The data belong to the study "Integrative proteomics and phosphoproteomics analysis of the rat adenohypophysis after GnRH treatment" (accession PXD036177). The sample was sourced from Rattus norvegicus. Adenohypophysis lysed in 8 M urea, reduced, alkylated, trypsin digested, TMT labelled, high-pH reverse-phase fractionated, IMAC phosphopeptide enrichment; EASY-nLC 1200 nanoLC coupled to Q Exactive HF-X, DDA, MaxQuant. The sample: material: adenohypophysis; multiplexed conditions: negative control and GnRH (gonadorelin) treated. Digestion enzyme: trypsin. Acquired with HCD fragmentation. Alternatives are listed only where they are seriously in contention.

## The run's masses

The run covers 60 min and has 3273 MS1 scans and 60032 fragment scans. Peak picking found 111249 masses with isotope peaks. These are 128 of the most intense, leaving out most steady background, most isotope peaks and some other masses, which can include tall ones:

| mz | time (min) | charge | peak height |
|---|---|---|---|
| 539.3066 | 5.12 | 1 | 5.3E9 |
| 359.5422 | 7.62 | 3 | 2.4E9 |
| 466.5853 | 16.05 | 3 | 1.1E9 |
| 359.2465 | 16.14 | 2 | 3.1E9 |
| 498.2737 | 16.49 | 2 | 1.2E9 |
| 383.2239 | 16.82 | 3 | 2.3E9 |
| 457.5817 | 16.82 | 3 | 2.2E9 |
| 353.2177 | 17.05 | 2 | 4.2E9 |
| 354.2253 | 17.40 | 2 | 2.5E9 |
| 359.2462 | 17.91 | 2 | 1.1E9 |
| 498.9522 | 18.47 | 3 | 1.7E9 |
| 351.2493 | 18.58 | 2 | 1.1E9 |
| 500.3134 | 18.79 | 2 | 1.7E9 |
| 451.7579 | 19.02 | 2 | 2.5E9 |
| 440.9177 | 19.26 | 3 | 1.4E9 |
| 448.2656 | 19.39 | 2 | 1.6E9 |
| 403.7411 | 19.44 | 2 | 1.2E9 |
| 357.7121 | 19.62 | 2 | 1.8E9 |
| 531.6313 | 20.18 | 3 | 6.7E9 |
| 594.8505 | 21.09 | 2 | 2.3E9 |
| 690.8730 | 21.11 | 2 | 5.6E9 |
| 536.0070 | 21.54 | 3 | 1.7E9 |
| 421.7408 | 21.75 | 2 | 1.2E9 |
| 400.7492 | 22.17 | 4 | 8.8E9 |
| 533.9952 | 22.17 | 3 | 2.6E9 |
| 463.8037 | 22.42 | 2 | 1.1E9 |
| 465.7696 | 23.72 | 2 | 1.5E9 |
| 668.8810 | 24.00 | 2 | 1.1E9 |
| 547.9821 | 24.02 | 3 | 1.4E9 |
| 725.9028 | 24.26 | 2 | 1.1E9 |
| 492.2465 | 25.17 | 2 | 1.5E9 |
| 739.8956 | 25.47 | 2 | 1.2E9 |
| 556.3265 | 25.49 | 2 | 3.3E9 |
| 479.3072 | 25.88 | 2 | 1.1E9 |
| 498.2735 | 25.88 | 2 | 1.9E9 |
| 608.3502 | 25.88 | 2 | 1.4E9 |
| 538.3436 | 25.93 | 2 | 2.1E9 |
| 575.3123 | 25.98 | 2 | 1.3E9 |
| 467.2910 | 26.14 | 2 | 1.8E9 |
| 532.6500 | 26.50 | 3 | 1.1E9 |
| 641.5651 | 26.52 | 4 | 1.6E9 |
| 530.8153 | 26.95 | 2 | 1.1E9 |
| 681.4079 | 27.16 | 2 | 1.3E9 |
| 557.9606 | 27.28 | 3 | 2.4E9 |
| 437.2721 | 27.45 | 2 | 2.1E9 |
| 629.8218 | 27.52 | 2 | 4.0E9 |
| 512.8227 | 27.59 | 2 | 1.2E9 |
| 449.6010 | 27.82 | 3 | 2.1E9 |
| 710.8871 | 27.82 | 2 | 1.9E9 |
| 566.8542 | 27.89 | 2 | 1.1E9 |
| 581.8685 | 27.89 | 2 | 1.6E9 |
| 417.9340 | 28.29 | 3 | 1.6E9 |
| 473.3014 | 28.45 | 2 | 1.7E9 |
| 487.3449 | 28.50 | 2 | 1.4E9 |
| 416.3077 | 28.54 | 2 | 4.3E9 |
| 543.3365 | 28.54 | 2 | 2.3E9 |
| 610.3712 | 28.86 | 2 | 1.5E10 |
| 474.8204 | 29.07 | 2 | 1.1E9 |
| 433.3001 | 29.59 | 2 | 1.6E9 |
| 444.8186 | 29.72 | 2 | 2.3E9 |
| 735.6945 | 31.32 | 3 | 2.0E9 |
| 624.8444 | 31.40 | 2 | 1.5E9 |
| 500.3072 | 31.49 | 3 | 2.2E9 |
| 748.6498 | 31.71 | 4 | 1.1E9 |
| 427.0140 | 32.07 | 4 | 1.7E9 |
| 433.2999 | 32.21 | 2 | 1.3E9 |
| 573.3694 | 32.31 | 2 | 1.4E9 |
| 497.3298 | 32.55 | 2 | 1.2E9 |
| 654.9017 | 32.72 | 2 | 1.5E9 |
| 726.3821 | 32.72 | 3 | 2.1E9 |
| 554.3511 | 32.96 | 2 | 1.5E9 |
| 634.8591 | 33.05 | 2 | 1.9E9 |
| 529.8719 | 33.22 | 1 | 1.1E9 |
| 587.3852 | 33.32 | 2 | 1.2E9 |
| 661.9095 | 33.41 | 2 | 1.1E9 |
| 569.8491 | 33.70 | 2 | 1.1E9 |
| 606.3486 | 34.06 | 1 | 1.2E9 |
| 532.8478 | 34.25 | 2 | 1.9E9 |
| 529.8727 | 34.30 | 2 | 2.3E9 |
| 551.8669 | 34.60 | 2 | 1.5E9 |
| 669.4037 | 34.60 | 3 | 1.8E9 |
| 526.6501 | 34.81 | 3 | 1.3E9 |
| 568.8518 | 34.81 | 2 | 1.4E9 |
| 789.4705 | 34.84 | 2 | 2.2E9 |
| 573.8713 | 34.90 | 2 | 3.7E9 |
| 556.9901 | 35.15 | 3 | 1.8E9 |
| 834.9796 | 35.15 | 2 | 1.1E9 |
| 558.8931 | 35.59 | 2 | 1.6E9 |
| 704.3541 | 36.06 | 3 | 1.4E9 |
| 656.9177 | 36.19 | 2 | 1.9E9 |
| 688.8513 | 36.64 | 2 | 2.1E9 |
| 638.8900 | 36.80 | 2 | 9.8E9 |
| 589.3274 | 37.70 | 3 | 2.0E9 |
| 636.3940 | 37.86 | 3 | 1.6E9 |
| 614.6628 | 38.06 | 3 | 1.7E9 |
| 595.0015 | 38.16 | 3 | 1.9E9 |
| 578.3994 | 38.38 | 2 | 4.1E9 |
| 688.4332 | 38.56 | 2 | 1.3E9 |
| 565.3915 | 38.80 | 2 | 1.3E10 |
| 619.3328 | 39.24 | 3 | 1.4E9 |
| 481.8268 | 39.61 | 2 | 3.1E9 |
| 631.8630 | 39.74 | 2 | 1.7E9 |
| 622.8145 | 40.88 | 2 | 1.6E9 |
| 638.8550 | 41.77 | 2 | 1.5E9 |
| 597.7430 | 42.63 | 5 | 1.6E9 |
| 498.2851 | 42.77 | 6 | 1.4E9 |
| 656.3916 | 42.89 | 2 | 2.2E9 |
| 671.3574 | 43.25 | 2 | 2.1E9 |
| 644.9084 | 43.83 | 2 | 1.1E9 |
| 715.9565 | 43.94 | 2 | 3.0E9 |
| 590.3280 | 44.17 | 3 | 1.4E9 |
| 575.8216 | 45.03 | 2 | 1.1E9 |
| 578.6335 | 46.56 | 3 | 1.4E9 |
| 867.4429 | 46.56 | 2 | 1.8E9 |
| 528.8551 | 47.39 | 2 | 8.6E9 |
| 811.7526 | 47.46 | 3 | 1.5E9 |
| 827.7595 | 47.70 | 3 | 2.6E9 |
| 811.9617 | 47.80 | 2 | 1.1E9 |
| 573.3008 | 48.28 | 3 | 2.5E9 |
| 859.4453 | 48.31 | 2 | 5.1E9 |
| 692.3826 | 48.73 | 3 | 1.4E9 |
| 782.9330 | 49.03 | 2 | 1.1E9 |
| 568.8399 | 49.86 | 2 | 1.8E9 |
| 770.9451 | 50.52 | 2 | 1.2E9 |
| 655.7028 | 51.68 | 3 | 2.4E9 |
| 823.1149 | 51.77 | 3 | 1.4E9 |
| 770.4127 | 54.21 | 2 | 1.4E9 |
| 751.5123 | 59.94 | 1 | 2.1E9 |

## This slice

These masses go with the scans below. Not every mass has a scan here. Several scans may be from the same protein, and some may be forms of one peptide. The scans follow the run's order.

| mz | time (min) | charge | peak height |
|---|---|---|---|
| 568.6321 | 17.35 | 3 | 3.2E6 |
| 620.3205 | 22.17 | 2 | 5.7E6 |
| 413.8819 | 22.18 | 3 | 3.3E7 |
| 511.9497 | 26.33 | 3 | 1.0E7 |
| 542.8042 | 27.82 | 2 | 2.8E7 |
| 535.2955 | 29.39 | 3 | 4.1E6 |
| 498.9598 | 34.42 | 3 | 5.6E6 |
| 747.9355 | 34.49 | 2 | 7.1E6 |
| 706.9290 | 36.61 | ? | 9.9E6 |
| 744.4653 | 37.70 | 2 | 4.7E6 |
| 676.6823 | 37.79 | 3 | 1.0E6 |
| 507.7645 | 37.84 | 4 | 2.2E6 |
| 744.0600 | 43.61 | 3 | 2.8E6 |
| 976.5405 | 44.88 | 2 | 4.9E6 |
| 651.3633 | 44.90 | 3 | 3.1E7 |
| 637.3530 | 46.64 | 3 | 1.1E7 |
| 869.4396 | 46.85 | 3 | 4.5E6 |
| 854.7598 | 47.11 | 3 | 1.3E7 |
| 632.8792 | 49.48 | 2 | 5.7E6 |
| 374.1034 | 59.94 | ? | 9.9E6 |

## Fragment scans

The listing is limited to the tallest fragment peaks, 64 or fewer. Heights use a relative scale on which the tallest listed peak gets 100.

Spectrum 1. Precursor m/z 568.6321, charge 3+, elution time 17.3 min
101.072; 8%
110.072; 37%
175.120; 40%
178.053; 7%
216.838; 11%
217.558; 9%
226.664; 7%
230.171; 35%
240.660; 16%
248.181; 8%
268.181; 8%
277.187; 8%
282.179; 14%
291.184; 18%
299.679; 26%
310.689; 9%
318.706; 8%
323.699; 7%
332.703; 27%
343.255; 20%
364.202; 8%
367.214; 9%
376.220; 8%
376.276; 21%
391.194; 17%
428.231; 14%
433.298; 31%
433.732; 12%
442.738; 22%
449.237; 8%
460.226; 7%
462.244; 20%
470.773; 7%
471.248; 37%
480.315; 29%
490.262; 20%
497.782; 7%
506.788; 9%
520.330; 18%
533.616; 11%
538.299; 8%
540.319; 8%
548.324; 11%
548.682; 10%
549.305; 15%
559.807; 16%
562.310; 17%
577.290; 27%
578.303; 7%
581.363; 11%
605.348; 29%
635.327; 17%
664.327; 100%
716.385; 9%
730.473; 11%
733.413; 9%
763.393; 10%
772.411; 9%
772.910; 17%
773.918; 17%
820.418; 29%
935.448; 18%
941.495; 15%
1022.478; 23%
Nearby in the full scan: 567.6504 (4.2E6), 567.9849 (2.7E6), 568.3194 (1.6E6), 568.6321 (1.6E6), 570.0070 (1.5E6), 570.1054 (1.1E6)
Fragment assignments:
- 110.072: immonium H
- 175.120: y(1)
- 230.171: tag ion
- 240.660: b(2)++
- 282.179: b(3)-H2O++
- 291.184: b(3)++
- 332.703: b(4)-H2O++
- 343.255: b(1)
- 376.220: b(5)-H2O++
- 391.194: y(3)
- 433.732: b(6)-H2O++
- 442.738: b(6)++
- 462.244: b(7)-H2O++
- 471.248: b(7)++
- 480.315: b(2)
- 490.262: y(4)
- 577.290: y(5)
- 581.363: b(3)
- 664.327: y(6)
- 763.393: y(7)
- 820.418: y(8)
- 935.448: y(9)
- 941.495: b(7)
- 1022.478: y(10)
Likeliest peptide: [TMT6plex]-IHTTSDGVSSVSER [99%]

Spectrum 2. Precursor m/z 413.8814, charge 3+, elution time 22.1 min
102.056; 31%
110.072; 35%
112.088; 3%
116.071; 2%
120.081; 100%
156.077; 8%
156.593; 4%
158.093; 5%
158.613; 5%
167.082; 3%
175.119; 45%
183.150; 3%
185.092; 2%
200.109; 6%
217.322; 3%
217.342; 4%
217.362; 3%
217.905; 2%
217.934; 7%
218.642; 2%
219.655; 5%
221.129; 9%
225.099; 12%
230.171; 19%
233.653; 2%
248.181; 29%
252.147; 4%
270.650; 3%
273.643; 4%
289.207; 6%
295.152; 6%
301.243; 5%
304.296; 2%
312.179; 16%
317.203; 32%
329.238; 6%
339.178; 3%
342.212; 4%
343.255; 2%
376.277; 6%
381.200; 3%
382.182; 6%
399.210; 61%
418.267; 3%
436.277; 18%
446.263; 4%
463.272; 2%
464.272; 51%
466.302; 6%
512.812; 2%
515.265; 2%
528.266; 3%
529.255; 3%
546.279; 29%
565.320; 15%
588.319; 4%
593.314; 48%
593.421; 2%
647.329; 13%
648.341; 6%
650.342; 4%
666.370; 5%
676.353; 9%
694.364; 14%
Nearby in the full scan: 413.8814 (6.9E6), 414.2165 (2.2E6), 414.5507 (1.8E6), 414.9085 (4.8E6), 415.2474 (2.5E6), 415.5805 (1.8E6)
Fragment assignments:
- 102.056: immonium E
- 110.072: immonium H
- 112.088: immonium R-NH3
- 120.081: immonium F
- 156.593: y(2)++
- 158.093: y(1)-NH3
- 175.119: y(1)
- 200.109: y(3)++
- 225.099: internal SH
- 230.171: tag ion
- 273.643: y(4)++
- 289.207: a(1)
- 295.152: y(2)-NH3
- 312.179: y(2)
- 317.203: b(1)
- 381.200: y(3)-H2O
- 382.182: y(3)-NH3
- 399.210: y(3)
- 436.277: a(2)
- 446.263: b(2)-H2O
- 464.272: b(2)
- 528.266: y(4)-H2O
- 529.255: y(4)-NH3
- 546.279: y(4)
- 565.320: a(3)
- 593.314: b(3)
- 647.329: y(5)
- 666.370: a(4)
- 676.353: b(4)-H2O
- 694.364: b(4)
Likeliest peptide: [TMT6plex]-SFETFSHR [99%]

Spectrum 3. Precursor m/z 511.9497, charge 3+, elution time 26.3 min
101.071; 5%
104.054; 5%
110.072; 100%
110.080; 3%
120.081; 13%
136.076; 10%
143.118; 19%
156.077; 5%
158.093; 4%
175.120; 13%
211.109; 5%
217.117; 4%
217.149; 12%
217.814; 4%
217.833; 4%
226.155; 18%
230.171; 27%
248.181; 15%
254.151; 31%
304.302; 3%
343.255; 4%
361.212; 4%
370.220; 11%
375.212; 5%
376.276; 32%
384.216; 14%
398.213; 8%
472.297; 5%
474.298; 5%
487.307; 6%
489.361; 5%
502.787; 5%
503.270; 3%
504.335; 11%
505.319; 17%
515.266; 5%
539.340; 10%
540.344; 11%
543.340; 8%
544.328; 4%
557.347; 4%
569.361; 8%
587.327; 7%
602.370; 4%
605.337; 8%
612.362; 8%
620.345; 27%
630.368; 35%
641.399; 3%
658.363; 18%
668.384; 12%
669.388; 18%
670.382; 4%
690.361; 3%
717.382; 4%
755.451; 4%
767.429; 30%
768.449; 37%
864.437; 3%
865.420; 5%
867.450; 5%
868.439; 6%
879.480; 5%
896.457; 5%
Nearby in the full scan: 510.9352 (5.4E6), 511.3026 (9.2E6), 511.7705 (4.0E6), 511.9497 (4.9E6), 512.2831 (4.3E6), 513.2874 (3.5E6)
Fragment assignments:
- 110.072: immonium H
- 120.081: immonium F
- 230.171: tag ion
- 343.255: b(1)
- 375.212: b(5)-H2O++
- 376.276: y(1)
- 384.216: b(5)++
- 472.297: b(2)
- 487.307: y(2)-H2O
- 505.319: y(2)
- 515.266: b(7)++
- 543.340: b(3)
- 602.370: a(4)
- 612.362: b(4)-H2O
- 620.345: y(3)
- 630.368: b(4)
- 767.429: b(5)
Likeliest peptide: [TMT6plex]-LEASHFDEK[TMT6plex] [99%]

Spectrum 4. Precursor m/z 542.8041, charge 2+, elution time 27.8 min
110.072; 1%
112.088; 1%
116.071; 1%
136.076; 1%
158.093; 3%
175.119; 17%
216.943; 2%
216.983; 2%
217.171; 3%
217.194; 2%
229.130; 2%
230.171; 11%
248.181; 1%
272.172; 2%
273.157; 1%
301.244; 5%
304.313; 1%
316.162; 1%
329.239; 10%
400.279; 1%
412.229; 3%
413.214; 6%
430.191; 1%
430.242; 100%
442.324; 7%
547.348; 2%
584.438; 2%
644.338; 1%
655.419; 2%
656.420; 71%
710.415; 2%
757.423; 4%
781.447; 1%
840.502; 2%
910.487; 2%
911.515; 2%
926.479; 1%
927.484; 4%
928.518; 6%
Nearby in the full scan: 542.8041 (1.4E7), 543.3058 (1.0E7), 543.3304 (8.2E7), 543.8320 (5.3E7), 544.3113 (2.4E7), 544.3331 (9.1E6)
Fragment assignments:
- 112.088: immonium R-NH3
- 136.076: immonium Y
- 158.093: y(1)-NH3
- 175.119: y(1)
- 230.171: tag ion
- 400.279: b(2)
- 547.348: b(3)
- 710.415: b(4)
- 781.447: b(5)
- 910.487: b(6)
Likeliest peptide: [TMT6plex]-AVFYAER [90%]

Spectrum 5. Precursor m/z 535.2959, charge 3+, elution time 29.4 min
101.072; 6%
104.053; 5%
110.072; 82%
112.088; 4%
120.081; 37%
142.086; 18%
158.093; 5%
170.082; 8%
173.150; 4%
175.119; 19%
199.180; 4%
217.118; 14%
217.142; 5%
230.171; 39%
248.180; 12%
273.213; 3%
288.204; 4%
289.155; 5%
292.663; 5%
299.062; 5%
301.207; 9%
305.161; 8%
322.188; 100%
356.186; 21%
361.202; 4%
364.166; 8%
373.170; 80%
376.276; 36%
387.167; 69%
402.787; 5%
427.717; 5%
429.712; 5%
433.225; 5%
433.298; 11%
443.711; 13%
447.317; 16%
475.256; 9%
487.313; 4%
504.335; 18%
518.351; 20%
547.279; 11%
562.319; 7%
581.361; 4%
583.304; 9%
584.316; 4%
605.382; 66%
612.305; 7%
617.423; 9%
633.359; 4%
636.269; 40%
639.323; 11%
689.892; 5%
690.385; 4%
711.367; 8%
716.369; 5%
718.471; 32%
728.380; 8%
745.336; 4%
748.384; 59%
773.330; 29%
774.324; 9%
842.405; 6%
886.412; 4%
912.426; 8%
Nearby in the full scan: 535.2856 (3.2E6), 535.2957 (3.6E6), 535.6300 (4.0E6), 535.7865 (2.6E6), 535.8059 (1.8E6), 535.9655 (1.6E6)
Fragment assignments:
- 104.053: immonium M
- 110.072: immonium H
- 230.171: tag ion
- 376.276: y(1)
- 387.167: b(4)++
- 443.711: b(5)++
- 447.317: y(2)
- 518.351: y(3)
- 605.382: y(4)
- 636.269: b(3)
- 718.471: y(5)
- 745.336: a(4)
- 773.330: b(4)
- 886.412: b(5)
Likeliest peptide: [TMT6plex]-MC[Carbamidomethyl]DHLISAAK[TMT6plex] [99%]

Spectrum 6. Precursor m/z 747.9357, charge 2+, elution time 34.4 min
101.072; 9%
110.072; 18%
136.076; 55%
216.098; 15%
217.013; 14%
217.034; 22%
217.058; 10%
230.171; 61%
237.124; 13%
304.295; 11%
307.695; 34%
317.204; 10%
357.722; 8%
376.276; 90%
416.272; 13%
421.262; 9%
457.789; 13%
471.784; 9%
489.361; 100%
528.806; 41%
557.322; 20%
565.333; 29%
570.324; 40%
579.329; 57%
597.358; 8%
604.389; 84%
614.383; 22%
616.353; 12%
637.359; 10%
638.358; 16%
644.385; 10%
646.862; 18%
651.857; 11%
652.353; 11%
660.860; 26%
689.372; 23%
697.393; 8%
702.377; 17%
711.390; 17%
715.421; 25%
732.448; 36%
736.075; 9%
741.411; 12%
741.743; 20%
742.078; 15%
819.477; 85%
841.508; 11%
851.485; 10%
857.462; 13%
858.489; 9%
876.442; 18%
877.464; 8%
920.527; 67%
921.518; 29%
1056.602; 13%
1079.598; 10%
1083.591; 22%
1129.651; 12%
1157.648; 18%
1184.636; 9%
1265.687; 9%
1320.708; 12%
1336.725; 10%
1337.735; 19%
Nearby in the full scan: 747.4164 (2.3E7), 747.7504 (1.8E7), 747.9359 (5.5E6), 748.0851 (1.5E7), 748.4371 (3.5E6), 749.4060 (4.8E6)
Fragment assignments:
- 230.171: tag ion
- 317.204: b(1)
- 376.276: y(1)
- 416.272: b(2)
- 637.359: y(3)
- 644.385: b(4)
- 851.485: y(5)
- 1079.598: y(7)
Likeliest peptide: [TMT6plex]-SVVETLC[Carbamidomethyl]TK[TMT6plex] [90%]
Likely interfering peptide: [TMT6plex]-RLDINTNTYTSQDLK[TMT6plex], charge 3, m/z 747.42; its peaks: y(2) 489.361, y(3) 604.389, b(3) 614.383, y(4) 732.448, y(5) 819.477, b(5) 841.508, y(6) 920.527, b(7) 1056.602, y(7) 1083.591, b(8) 1157.648, y(8) 1184.636, b(9) 1320.708

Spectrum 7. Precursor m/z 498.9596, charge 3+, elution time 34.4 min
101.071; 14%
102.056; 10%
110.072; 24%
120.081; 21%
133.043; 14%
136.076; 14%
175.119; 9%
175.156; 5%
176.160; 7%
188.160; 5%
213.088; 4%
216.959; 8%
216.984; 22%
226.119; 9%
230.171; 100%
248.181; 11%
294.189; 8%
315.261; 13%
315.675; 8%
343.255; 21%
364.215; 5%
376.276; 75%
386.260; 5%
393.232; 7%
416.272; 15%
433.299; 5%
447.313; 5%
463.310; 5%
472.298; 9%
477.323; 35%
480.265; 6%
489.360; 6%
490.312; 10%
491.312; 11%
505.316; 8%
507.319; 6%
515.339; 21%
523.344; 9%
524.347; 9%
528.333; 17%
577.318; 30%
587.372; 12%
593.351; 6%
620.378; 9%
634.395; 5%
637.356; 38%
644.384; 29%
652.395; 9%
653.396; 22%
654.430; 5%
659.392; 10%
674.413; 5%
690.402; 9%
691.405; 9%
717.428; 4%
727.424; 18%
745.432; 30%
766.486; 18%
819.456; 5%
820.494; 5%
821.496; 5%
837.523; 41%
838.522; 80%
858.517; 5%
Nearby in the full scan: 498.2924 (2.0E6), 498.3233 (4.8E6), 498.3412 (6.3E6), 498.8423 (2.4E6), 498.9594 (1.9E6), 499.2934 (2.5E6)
Same neutral mass as scan 6, at another charge and at about the same time. The peaks in common include scan 6's b(2), b(4), y(1) and y(3).
Fragment assignments:
- 102.056: immonium E
- 133.043: immonium C(cam)
- 230.171: tag ion
- 376.276: y(1)
- 416.272: b(2)
- 477.323: y(2)
- 515.339: b(3)
- 637.356: y(3)
- 644.384: b(4)
- 727.424: b(5)-H2O
- 745.432: b(5)
- 858.517: b(6)
Likeliest peptide: [TMT6plex]-SVVETLC[Carbamidomethyl]TK[TMT6plex] [99%]

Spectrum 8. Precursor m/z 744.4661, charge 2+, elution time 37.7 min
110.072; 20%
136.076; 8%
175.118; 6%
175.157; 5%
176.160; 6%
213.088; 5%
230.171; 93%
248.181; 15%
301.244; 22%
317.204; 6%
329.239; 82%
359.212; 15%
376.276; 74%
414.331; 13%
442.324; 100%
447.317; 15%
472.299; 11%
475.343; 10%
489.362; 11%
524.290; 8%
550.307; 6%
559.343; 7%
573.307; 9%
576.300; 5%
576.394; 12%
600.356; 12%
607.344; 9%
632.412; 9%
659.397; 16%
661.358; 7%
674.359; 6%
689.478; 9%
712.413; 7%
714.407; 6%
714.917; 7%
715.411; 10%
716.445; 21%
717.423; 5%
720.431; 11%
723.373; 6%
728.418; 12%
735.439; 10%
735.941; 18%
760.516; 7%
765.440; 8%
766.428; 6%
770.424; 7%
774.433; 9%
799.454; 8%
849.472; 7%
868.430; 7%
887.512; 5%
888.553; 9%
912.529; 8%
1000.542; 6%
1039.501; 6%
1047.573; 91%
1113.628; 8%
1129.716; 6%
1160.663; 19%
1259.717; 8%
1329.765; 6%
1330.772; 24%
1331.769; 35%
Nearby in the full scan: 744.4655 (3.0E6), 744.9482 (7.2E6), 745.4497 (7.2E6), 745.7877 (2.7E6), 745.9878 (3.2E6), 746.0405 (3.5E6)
Fragment assignments:
- 230.171: tag ion
- 359.212: b(1)
- 376.276: y(1)
- 472.299: b(2)
- 475.343: y(2)
- 576.394: y(3)
- 600.356: b(3)
- 689.478: y(4)
- 728.418: b(4)
- 760.516: y(5)
- 799.454: b(5)
- 912.529: b(6)
- 1129.716: y(8)
Likeliest peptide: [TMT6plex]-ELQQALTVK[TMT6plex] [99%]

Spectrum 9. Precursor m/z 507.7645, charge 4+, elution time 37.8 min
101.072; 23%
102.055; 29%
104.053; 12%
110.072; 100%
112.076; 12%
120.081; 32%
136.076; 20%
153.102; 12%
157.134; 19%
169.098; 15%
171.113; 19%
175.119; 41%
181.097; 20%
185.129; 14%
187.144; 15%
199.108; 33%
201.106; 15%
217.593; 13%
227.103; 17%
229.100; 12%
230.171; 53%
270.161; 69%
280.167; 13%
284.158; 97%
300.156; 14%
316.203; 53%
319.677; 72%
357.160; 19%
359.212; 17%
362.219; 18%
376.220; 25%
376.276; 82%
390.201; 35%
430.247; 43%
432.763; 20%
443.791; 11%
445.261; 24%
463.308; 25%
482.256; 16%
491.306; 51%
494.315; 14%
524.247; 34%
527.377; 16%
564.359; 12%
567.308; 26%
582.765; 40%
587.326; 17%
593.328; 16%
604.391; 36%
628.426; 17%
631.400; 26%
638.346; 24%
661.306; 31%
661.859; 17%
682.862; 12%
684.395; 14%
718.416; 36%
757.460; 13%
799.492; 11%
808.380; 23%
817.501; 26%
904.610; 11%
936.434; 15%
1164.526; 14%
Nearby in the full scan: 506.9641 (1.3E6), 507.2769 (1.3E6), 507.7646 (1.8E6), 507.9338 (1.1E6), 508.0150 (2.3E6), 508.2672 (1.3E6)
Fragment assignments:
- 101.072: immonium Q
- 102.055: immonium E
- 104.053: immonium M
- 110.072: immonium H
- 120.081: immonium F
- 175.119: y(1)
- 230.171: tag ion
- 284.158: b(3)++
- 319.677: b(4)++
- 357.160: internal PMQ
- 359.212: b(1)
- 376.220: b(5)++
- 430.247: b(2)
- 432.763: b(6)++
- 524.247: y(4)
- 567.308: b(3)
- 582.765: y(9)++
- 638.346: b(4)
- 661.306: y(5)
- 808.380: y(6)
- 936.434: y(7)
- 1164.526: y(9)
Likeliest peptide: [TMT6plex]-EAHAILPMQFHSFDR [99%]

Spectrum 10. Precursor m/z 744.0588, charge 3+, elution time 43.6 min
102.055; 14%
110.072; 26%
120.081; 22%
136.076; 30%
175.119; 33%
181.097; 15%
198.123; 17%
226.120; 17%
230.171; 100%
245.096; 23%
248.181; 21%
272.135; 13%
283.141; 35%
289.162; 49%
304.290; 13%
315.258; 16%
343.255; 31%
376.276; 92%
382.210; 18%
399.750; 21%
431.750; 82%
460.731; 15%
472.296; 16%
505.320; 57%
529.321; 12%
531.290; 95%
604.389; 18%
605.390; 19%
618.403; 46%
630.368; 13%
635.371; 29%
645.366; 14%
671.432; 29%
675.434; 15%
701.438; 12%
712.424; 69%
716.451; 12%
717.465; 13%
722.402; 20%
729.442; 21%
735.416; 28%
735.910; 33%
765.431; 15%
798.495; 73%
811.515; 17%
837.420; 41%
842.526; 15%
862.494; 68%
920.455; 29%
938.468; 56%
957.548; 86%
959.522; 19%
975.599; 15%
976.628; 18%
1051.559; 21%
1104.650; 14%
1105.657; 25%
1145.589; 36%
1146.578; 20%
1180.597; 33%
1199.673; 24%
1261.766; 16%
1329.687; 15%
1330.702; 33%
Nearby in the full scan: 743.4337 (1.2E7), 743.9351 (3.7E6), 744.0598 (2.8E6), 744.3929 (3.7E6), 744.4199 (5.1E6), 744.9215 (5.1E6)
Fragment assignments:
- 102.055: immonium E
- 136.076: immonium Y
- 230.171: tag ion
- 376.276: y(1)
- 399.750: y(5)-CH4SO++
- 431.750: y(5)++
- 472.296: b(2)
- 505.320: y(2)
- 618.403: y(3)
- 701.438: y(4)-CH4SO
- 722.402: b(4)
- 798.495: y(5)-CH4SO
- 837.420: b(5)
- 862.494: y(5)
- 920.455: b(6)-H2O
- 938.468: b(6)
- 1051.559: b(7)
- 1180.597: b(8)
Likeliest peptide: [TMT6plex]-EIYSDTLESTPM[Oxidation]LEK[TMT6plex] [98%]

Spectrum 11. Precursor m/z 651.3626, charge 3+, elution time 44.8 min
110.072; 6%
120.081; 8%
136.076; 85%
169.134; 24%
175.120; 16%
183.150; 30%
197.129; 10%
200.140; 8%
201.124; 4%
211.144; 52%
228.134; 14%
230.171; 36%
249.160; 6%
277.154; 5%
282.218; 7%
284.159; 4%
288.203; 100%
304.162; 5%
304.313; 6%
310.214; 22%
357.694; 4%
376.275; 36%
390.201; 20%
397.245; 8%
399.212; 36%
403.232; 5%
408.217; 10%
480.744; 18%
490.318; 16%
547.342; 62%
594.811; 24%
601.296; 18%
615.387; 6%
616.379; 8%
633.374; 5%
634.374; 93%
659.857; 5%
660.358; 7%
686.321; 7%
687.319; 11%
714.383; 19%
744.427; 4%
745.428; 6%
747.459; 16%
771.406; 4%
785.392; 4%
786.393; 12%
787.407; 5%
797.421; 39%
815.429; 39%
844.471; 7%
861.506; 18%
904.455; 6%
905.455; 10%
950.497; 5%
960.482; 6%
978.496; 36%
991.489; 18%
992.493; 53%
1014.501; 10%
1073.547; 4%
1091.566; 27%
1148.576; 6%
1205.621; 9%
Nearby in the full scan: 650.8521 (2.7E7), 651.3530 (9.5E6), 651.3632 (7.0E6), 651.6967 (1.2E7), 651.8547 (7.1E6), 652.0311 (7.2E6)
Fragment assignments:
- 136.076: immonium Y
- 200.140: internal NL-CO
- 201.124: internal LS
- 228.134: internal NL
- 230.171: tag ion
- 249.160: internal YL-CO
- 277.154: internal YL
- 376.275: y(1)
- 390.201: b(1)
- 490.318: y(2)
- 547.342: y(3)
- 601.296: b(3)
- 634.374: y(4)
- 714.383: b(4)
- 747.459: y(5)
- 797.421: b(5)-H2O
- 815.429: b(5)
- 844.471: y(6)-NH3
- 861.506: y(6)
- 950.497: a(6)
- 960.482: b(6)-H2O
- 978.496: b(6)
- 1091.566: b(7)
- 1205.621: b(8)
Likeliest peptide: [TMT6plex]-C[Carbamidomethyl]PNLTYLNLSGNK[TMT6plex] [99%]

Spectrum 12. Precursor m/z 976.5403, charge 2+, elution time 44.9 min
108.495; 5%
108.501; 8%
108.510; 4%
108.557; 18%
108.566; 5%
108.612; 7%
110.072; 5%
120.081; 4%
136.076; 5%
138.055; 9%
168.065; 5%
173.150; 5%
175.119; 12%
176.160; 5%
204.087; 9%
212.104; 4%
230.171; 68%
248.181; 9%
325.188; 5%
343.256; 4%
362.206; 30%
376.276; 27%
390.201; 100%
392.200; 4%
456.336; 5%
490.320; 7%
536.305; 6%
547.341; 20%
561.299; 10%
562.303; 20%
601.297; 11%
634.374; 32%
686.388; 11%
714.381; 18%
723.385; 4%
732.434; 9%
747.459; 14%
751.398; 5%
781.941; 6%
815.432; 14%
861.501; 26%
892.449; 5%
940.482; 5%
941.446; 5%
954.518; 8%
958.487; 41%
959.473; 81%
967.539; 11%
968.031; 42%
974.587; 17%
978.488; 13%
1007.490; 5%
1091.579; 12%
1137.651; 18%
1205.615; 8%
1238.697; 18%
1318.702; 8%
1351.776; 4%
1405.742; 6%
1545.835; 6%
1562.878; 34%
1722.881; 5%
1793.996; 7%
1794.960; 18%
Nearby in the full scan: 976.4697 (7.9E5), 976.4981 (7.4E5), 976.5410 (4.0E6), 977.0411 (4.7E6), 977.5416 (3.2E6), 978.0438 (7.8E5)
Same neutral mass as scan 11, at another charge and at about the same time. Recurring here: scan 11's b(7), b(8), y(1), y(2), y(3), y(4), y(5) and y(6).
Fragment assignments:
- 136.076: immonium Y
- 212.104: internal PN
- 230.171: tag ion
- 325.188: internal PNL
- 362.206: a(1)
- 376.276: y(1)
- 390.201: b(1)
- 490.320: y(2)
- 547.341: y(3)
- 601.297: b(3)
- 634.374: y(4)
- 686.388: a(4)
- 714.381: b(4)
- 747.459: y(5)
- 781.941: y(12)++
- 815.432: b(5)
- 861.501: y(6)
- 967.539: p-H2O++
- 968.031: p-NH3++
- 974.587: y(7)
- 978.488: b(6)
- 1091.579: b(7)
- 1137.651: y(8)
- 1205.615: b(8)
- 1238.697: y(9)
- 1318.702: b(9)
- 1351.776: y(10)
- 1405.742: b(10)
- 1545.835: y(12)-NH3
- 1562.878: y(12)
Likeliest peptide: [TMT6plex]-C[Carbamidomethyl]PNLTYLNLSGNK[TMT6plex] [99%]

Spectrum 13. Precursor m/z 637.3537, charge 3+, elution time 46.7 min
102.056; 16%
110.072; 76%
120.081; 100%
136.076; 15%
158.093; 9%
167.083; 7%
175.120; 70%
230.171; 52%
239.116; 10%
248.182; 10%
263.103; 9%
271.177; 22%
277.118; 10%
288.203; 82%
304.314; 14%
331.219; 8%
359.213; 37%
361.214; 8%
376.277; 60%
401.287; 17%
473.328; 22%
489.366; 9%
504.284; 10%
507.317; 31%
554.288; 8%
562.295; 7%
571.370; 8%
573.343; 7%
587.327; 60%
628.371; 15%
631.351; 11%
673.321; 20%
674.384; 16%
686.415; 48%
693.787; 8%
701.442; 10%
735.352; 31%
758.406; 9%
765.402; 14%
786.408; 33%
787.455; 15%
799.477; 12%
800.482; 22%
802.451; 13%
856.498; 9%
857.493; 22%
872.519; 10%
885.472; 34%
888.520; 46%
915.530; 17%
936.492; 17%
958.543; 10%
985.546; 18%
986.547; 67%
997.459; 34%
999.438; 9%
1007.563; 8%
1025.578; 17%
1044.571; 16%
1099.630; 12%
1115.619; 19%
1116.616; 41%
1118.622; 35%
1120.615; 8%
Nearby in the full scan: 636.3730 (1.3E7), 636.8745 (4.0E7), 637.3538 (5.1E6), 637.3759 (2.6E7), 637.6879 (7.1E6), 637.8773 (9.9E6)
Fragment assignments:
- 102.056: immonium E
- 110.072: immonium H
- 158.093: y(1)-NH3
- 175.120: y(1)
- 230.171: tag ion
- 271.177: y(2)-NH3
- 288.203: y(2)
- 331.219: a(1)
- 359.213: b(1)
- 401.287: y(3)
- 504.284: y(9)-H2O++
- 562.295: b(8)++
- 573.343: y(5)
- 631.351: p-H2O+++
- 673.321: b(4)
- 674.384: y(6)
- 758.406: a(5)
- 786.408: b(5)
- 885.472: b(6)
- 888.520: y(8)
- 1007.563: y(9)-H2O
- 1025.578: y(9)
Likeliest peptide: [TMT6plex]-EGPC[Carbamidomethyl]LVHTITGDLLR [99%]
Likely interfering peptide: [TMT6plex]-ELDVLGELR, charge 2, m/z 636.87; its peaks: b(3) 587.327, b(5) 799.477, b(6) 856.498, b(7) 985.546

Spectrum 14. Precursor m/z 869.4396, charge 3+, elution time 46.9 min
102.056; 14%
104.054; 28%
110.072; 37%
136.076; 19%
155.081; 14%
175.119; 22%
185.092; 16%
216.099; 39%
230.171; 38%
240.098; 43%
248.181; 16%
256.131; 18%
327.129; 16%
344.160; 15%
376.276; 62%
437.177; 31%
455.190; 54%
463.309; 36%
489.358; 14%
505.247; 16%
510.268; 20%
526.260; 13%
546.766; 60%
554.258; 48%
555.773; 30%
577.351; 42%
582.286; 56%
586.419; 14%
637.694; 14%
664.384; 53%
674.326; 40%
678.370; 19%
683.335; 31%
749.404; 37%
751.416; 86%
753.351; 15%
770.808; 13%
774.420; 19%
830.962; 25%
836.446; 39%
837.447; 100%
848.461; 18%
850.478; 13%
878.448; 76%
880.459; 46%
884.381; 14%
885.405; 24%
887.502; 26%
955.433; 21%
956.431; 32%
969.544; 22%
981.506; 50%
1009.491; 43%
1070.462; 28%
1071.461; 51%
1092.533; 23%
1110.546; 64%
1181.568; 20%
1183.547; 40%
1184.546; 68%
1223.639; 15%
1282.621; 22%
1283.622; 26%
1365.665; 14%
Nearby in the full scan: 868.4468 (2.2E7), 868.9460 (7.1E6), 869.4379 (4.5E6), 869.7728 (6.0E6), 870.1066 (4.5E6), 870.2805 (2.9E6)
Fragment assignments:
- 102.056: immonium E
- 104.054: immonium M
- 136.076: immonium Y
- 230.171: tag ion
- 376.276: y(1)
- 463.309: y(2)
- 555.773: y(8)++
- 577.351: y(3)
- 664.384: y(4)
- 678.370: b(4)
- 749.404: b(5)
- 751.416: y(5)
- 878.448: b(6)
- 880.459: y(6)
- 981.506: y(7)
- 1009.491: b(7)
- 1092.533: b(8)-H2O
- 1110.546: b(8)
- 1181.568: b(9)
- 1223.639: y(9)
- 1282.621: b(10)
- 1283.622: b(10) isotope
- 1365.665: b(11)-H2O
Likeliest peptide: [TMT6plex]-GLDYAEMTATTLETESSNSK[TMT6plex] [99%]

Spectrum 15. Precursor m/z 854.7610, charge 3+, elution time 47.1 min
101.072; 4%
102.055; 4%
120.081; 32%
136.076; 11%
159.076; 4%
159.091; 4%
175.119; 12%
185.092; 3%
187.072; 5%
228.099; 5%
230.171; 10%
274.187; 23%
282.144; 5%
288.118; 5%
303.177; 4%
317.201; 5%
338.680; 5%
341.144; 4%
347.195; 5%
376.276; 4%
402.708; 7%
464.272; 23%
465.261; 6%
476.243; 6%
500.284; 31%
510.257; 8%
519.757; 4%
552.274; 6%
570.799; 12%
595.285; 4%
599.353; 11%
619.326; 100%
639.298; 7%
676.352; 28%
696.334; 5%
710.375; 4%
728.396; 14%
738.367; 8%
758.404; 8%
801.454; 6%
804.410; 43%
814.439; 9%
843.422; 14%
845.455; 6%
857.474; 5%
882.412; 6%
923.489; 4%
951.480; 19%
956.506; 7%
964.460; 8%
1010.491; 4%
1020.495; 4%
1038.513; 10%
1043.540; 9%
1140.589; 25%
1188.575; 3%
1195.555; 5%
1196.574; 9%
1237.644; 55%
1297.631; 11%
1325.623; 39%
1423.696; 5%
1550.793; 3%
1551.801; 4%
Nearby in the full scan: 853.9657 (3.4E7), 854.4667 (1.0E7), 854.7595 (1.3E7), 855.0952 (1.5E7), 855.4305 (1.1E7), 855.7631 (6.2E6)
Fragment assignments:
- 101.072: immonium Q
- 102.055: immonium E
- 120.081: immonium F
- 159.076: internal TG
- 175.119: y(1)
- 185.092: internal PS
- 187.072: internal GE
- 230.171: tag ion
- 274.187: y(2)
- 282.144: internal PPS
- 288.118: internal TGE
- 317.201: b(1)
- 341.144: internal PDQ
- 464.272: b(2)
- 500.284: y(4)
- 510.257: internal PPSLD
- 570.799: y(10)++
- 599.353: y(5)
- 619.326: y(11)++
- 639.298: internal PPSLDE
- 676.352: b(4)
- 728.396: y(6)
- 804.410: b(5)
- 843.422: y(7)
- 923.489: a(6)
- 951.480: b(6)
- 956.506: y(8)
- 1020.495: b(7)-H2O
- 1038.513: b(7)
- 1043.540: y(9)
- 1140.589: y(10)
- 1196.574: b(9)
- 1237.644: y(11)
- 1297.631: a(10)
- 1325.623: b(10)
- 1423.696: y(13)
Likeliest peptide: [TMT6plex]-SFPDQFSTGEPPSLDEVPEVR [99%]

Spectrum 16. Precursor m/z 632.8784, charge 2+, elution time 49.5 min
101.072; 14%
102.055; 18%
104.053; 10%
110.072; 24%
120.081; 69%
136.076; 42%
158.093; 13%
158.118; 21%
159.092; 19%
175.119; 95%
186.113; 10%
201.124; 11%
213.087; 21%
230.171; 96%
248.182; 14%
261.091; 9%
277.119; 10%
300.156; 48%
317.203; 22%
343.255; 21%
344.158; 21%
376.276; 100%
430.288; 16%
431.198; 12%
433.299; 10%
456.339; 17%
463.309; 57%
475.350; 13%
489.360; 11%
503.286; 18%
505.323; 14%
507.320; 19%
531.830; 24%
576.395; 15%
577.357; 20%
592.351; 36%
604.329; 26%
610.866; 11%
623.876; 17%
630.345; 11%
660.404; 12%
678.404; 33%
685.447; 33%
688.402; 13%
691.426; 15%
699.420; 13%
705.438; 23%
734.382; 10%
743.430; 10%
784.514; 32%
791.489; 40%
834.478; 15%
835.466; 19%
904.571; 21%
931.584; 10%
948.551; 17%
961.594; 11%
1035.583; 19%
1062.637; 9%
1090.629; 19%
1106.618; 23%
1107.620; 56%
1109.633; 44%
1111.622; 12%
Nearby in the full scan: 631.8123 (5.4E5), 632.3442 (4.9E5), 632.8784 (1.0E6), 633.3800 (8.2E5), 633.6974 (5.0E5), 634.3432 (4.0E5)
Fragment assignments:
- 102.055: immonium E
- 120.081: immonium F
- 158.093: y(1)-NH3
- 175.119: y(1)
- 230.171: tag ion
- 300.156: internal LGE
- 317.203: b(1)
- 344.158: y(3)-NH3
- 430.288: b(2)
- 577.357: b(3)
- 623.876: p-H2O++
- 678.404: b(4)
- 688.402: y(6)
- 791.489: b(5)
- 835.466: y(7)
- 904.571: b(6)
- 948.551: y(8)
- 961.594: b(7)
- 1062.637: a(8)
- 1090.629: b(8)
Likeliest peptide: [TMT6plex]-SLFTLLGER [99%]

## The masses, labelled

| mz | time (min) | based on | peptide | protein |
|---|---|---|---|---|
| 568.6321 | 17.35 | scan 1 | [TMT6plex]-IHTTSDGVSSVSER | Nbea |
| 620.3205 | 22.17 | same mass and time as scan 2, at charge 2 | [TMT6plex]-SFETFSHR | Aldh3a1 |
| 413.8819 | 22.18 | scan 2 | [TMT6plex]-SFETFSHR | Aldh3a1 |
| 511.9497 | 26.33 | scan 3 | [TMT6plex]-LEASHFDEK[TMT6plex] | Probable ATP-dependent RNA helicase DDX49 (A6KA65) |
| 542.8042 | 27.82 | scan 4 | [TMT6plex]-AVFYAER | Nbea |
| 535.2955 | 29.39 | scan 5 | [TMT6plex]-MC[Carbamidomethyl]DHLISAAK[TMT6plex] | Nbea |
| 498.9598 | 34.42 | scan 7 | [TMT6plex]-SVVETLC[Carbamidomethyl]TK[TMT6plex] | Inpp5a |
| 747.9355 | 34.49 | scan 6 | [TMT6plex]-SVVETLC[Carbamidomethyl]TK[TMT6plex] | Inpp5a |
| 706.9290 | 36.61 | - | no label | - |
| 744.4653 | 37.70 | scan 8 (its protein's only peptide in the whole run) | [TMT6plex]-ELQQALTVK[TMT6plex] | Smc5 (rests on one peptide) |
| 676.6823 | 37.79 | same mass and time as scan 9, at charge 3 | [TMT6plex]-EAHAILPMQFHSFDR | Nbea |
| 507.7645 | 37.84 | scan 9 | [TMT6plex]-EAHAILPMQFHSFDR | Nbea |
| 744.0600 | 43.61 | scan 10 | [TMT6plex]-EIYSDTLESTPM[Oxidation]LEK[TMT6plex] | Inpp5a |
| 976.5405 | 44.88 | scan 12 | [TMT6plex]-C[Carbamidomethyl]PNLTYLNLSGNK[TMT6plex] | Anp32e |
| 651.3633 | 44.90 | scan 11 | [TMT6plex]-C[Carbamidomethyl]PNLTYLNLSGNK[TMT6plex] | Anp32e |
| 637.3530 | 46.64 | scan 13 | [TMT6plex]-EGPC[Carbamidomethyl]LVHTITGDLLR | Nbea |
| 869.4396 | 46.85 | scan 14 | [TMT6plex]-GLDYAEMTATTLETESSNSK[TMT6plex] | Nbea |
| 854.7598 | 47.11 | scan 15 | [TMT6plex]-SFPDQFSTGEPPSLDEVPEVR | Cpd |
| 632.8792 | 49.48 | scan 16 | [TMT6plex]-SLFTLLGER | Nbea |
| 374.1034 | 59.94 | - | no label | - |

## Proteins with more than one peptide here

- Scans 1, 4, 5, 9, 13, 14 and 16: 7 peptides of Neurobeachin (Nbea, A0A8I6AP41). These scans cover residues 781-789, 1202-1215, 1223-1242, 1764-1778, 2009-2018, 2344-2350 and 2811-2825 of its 2956 residues.
- Scans 6, 7 and 10: 2 peptides of Inositol polyphosphate-5-phosphatase A (Inpp5a, D3ZZX1). These scans cover residues 134-148 and 241-249 of its 412 residues.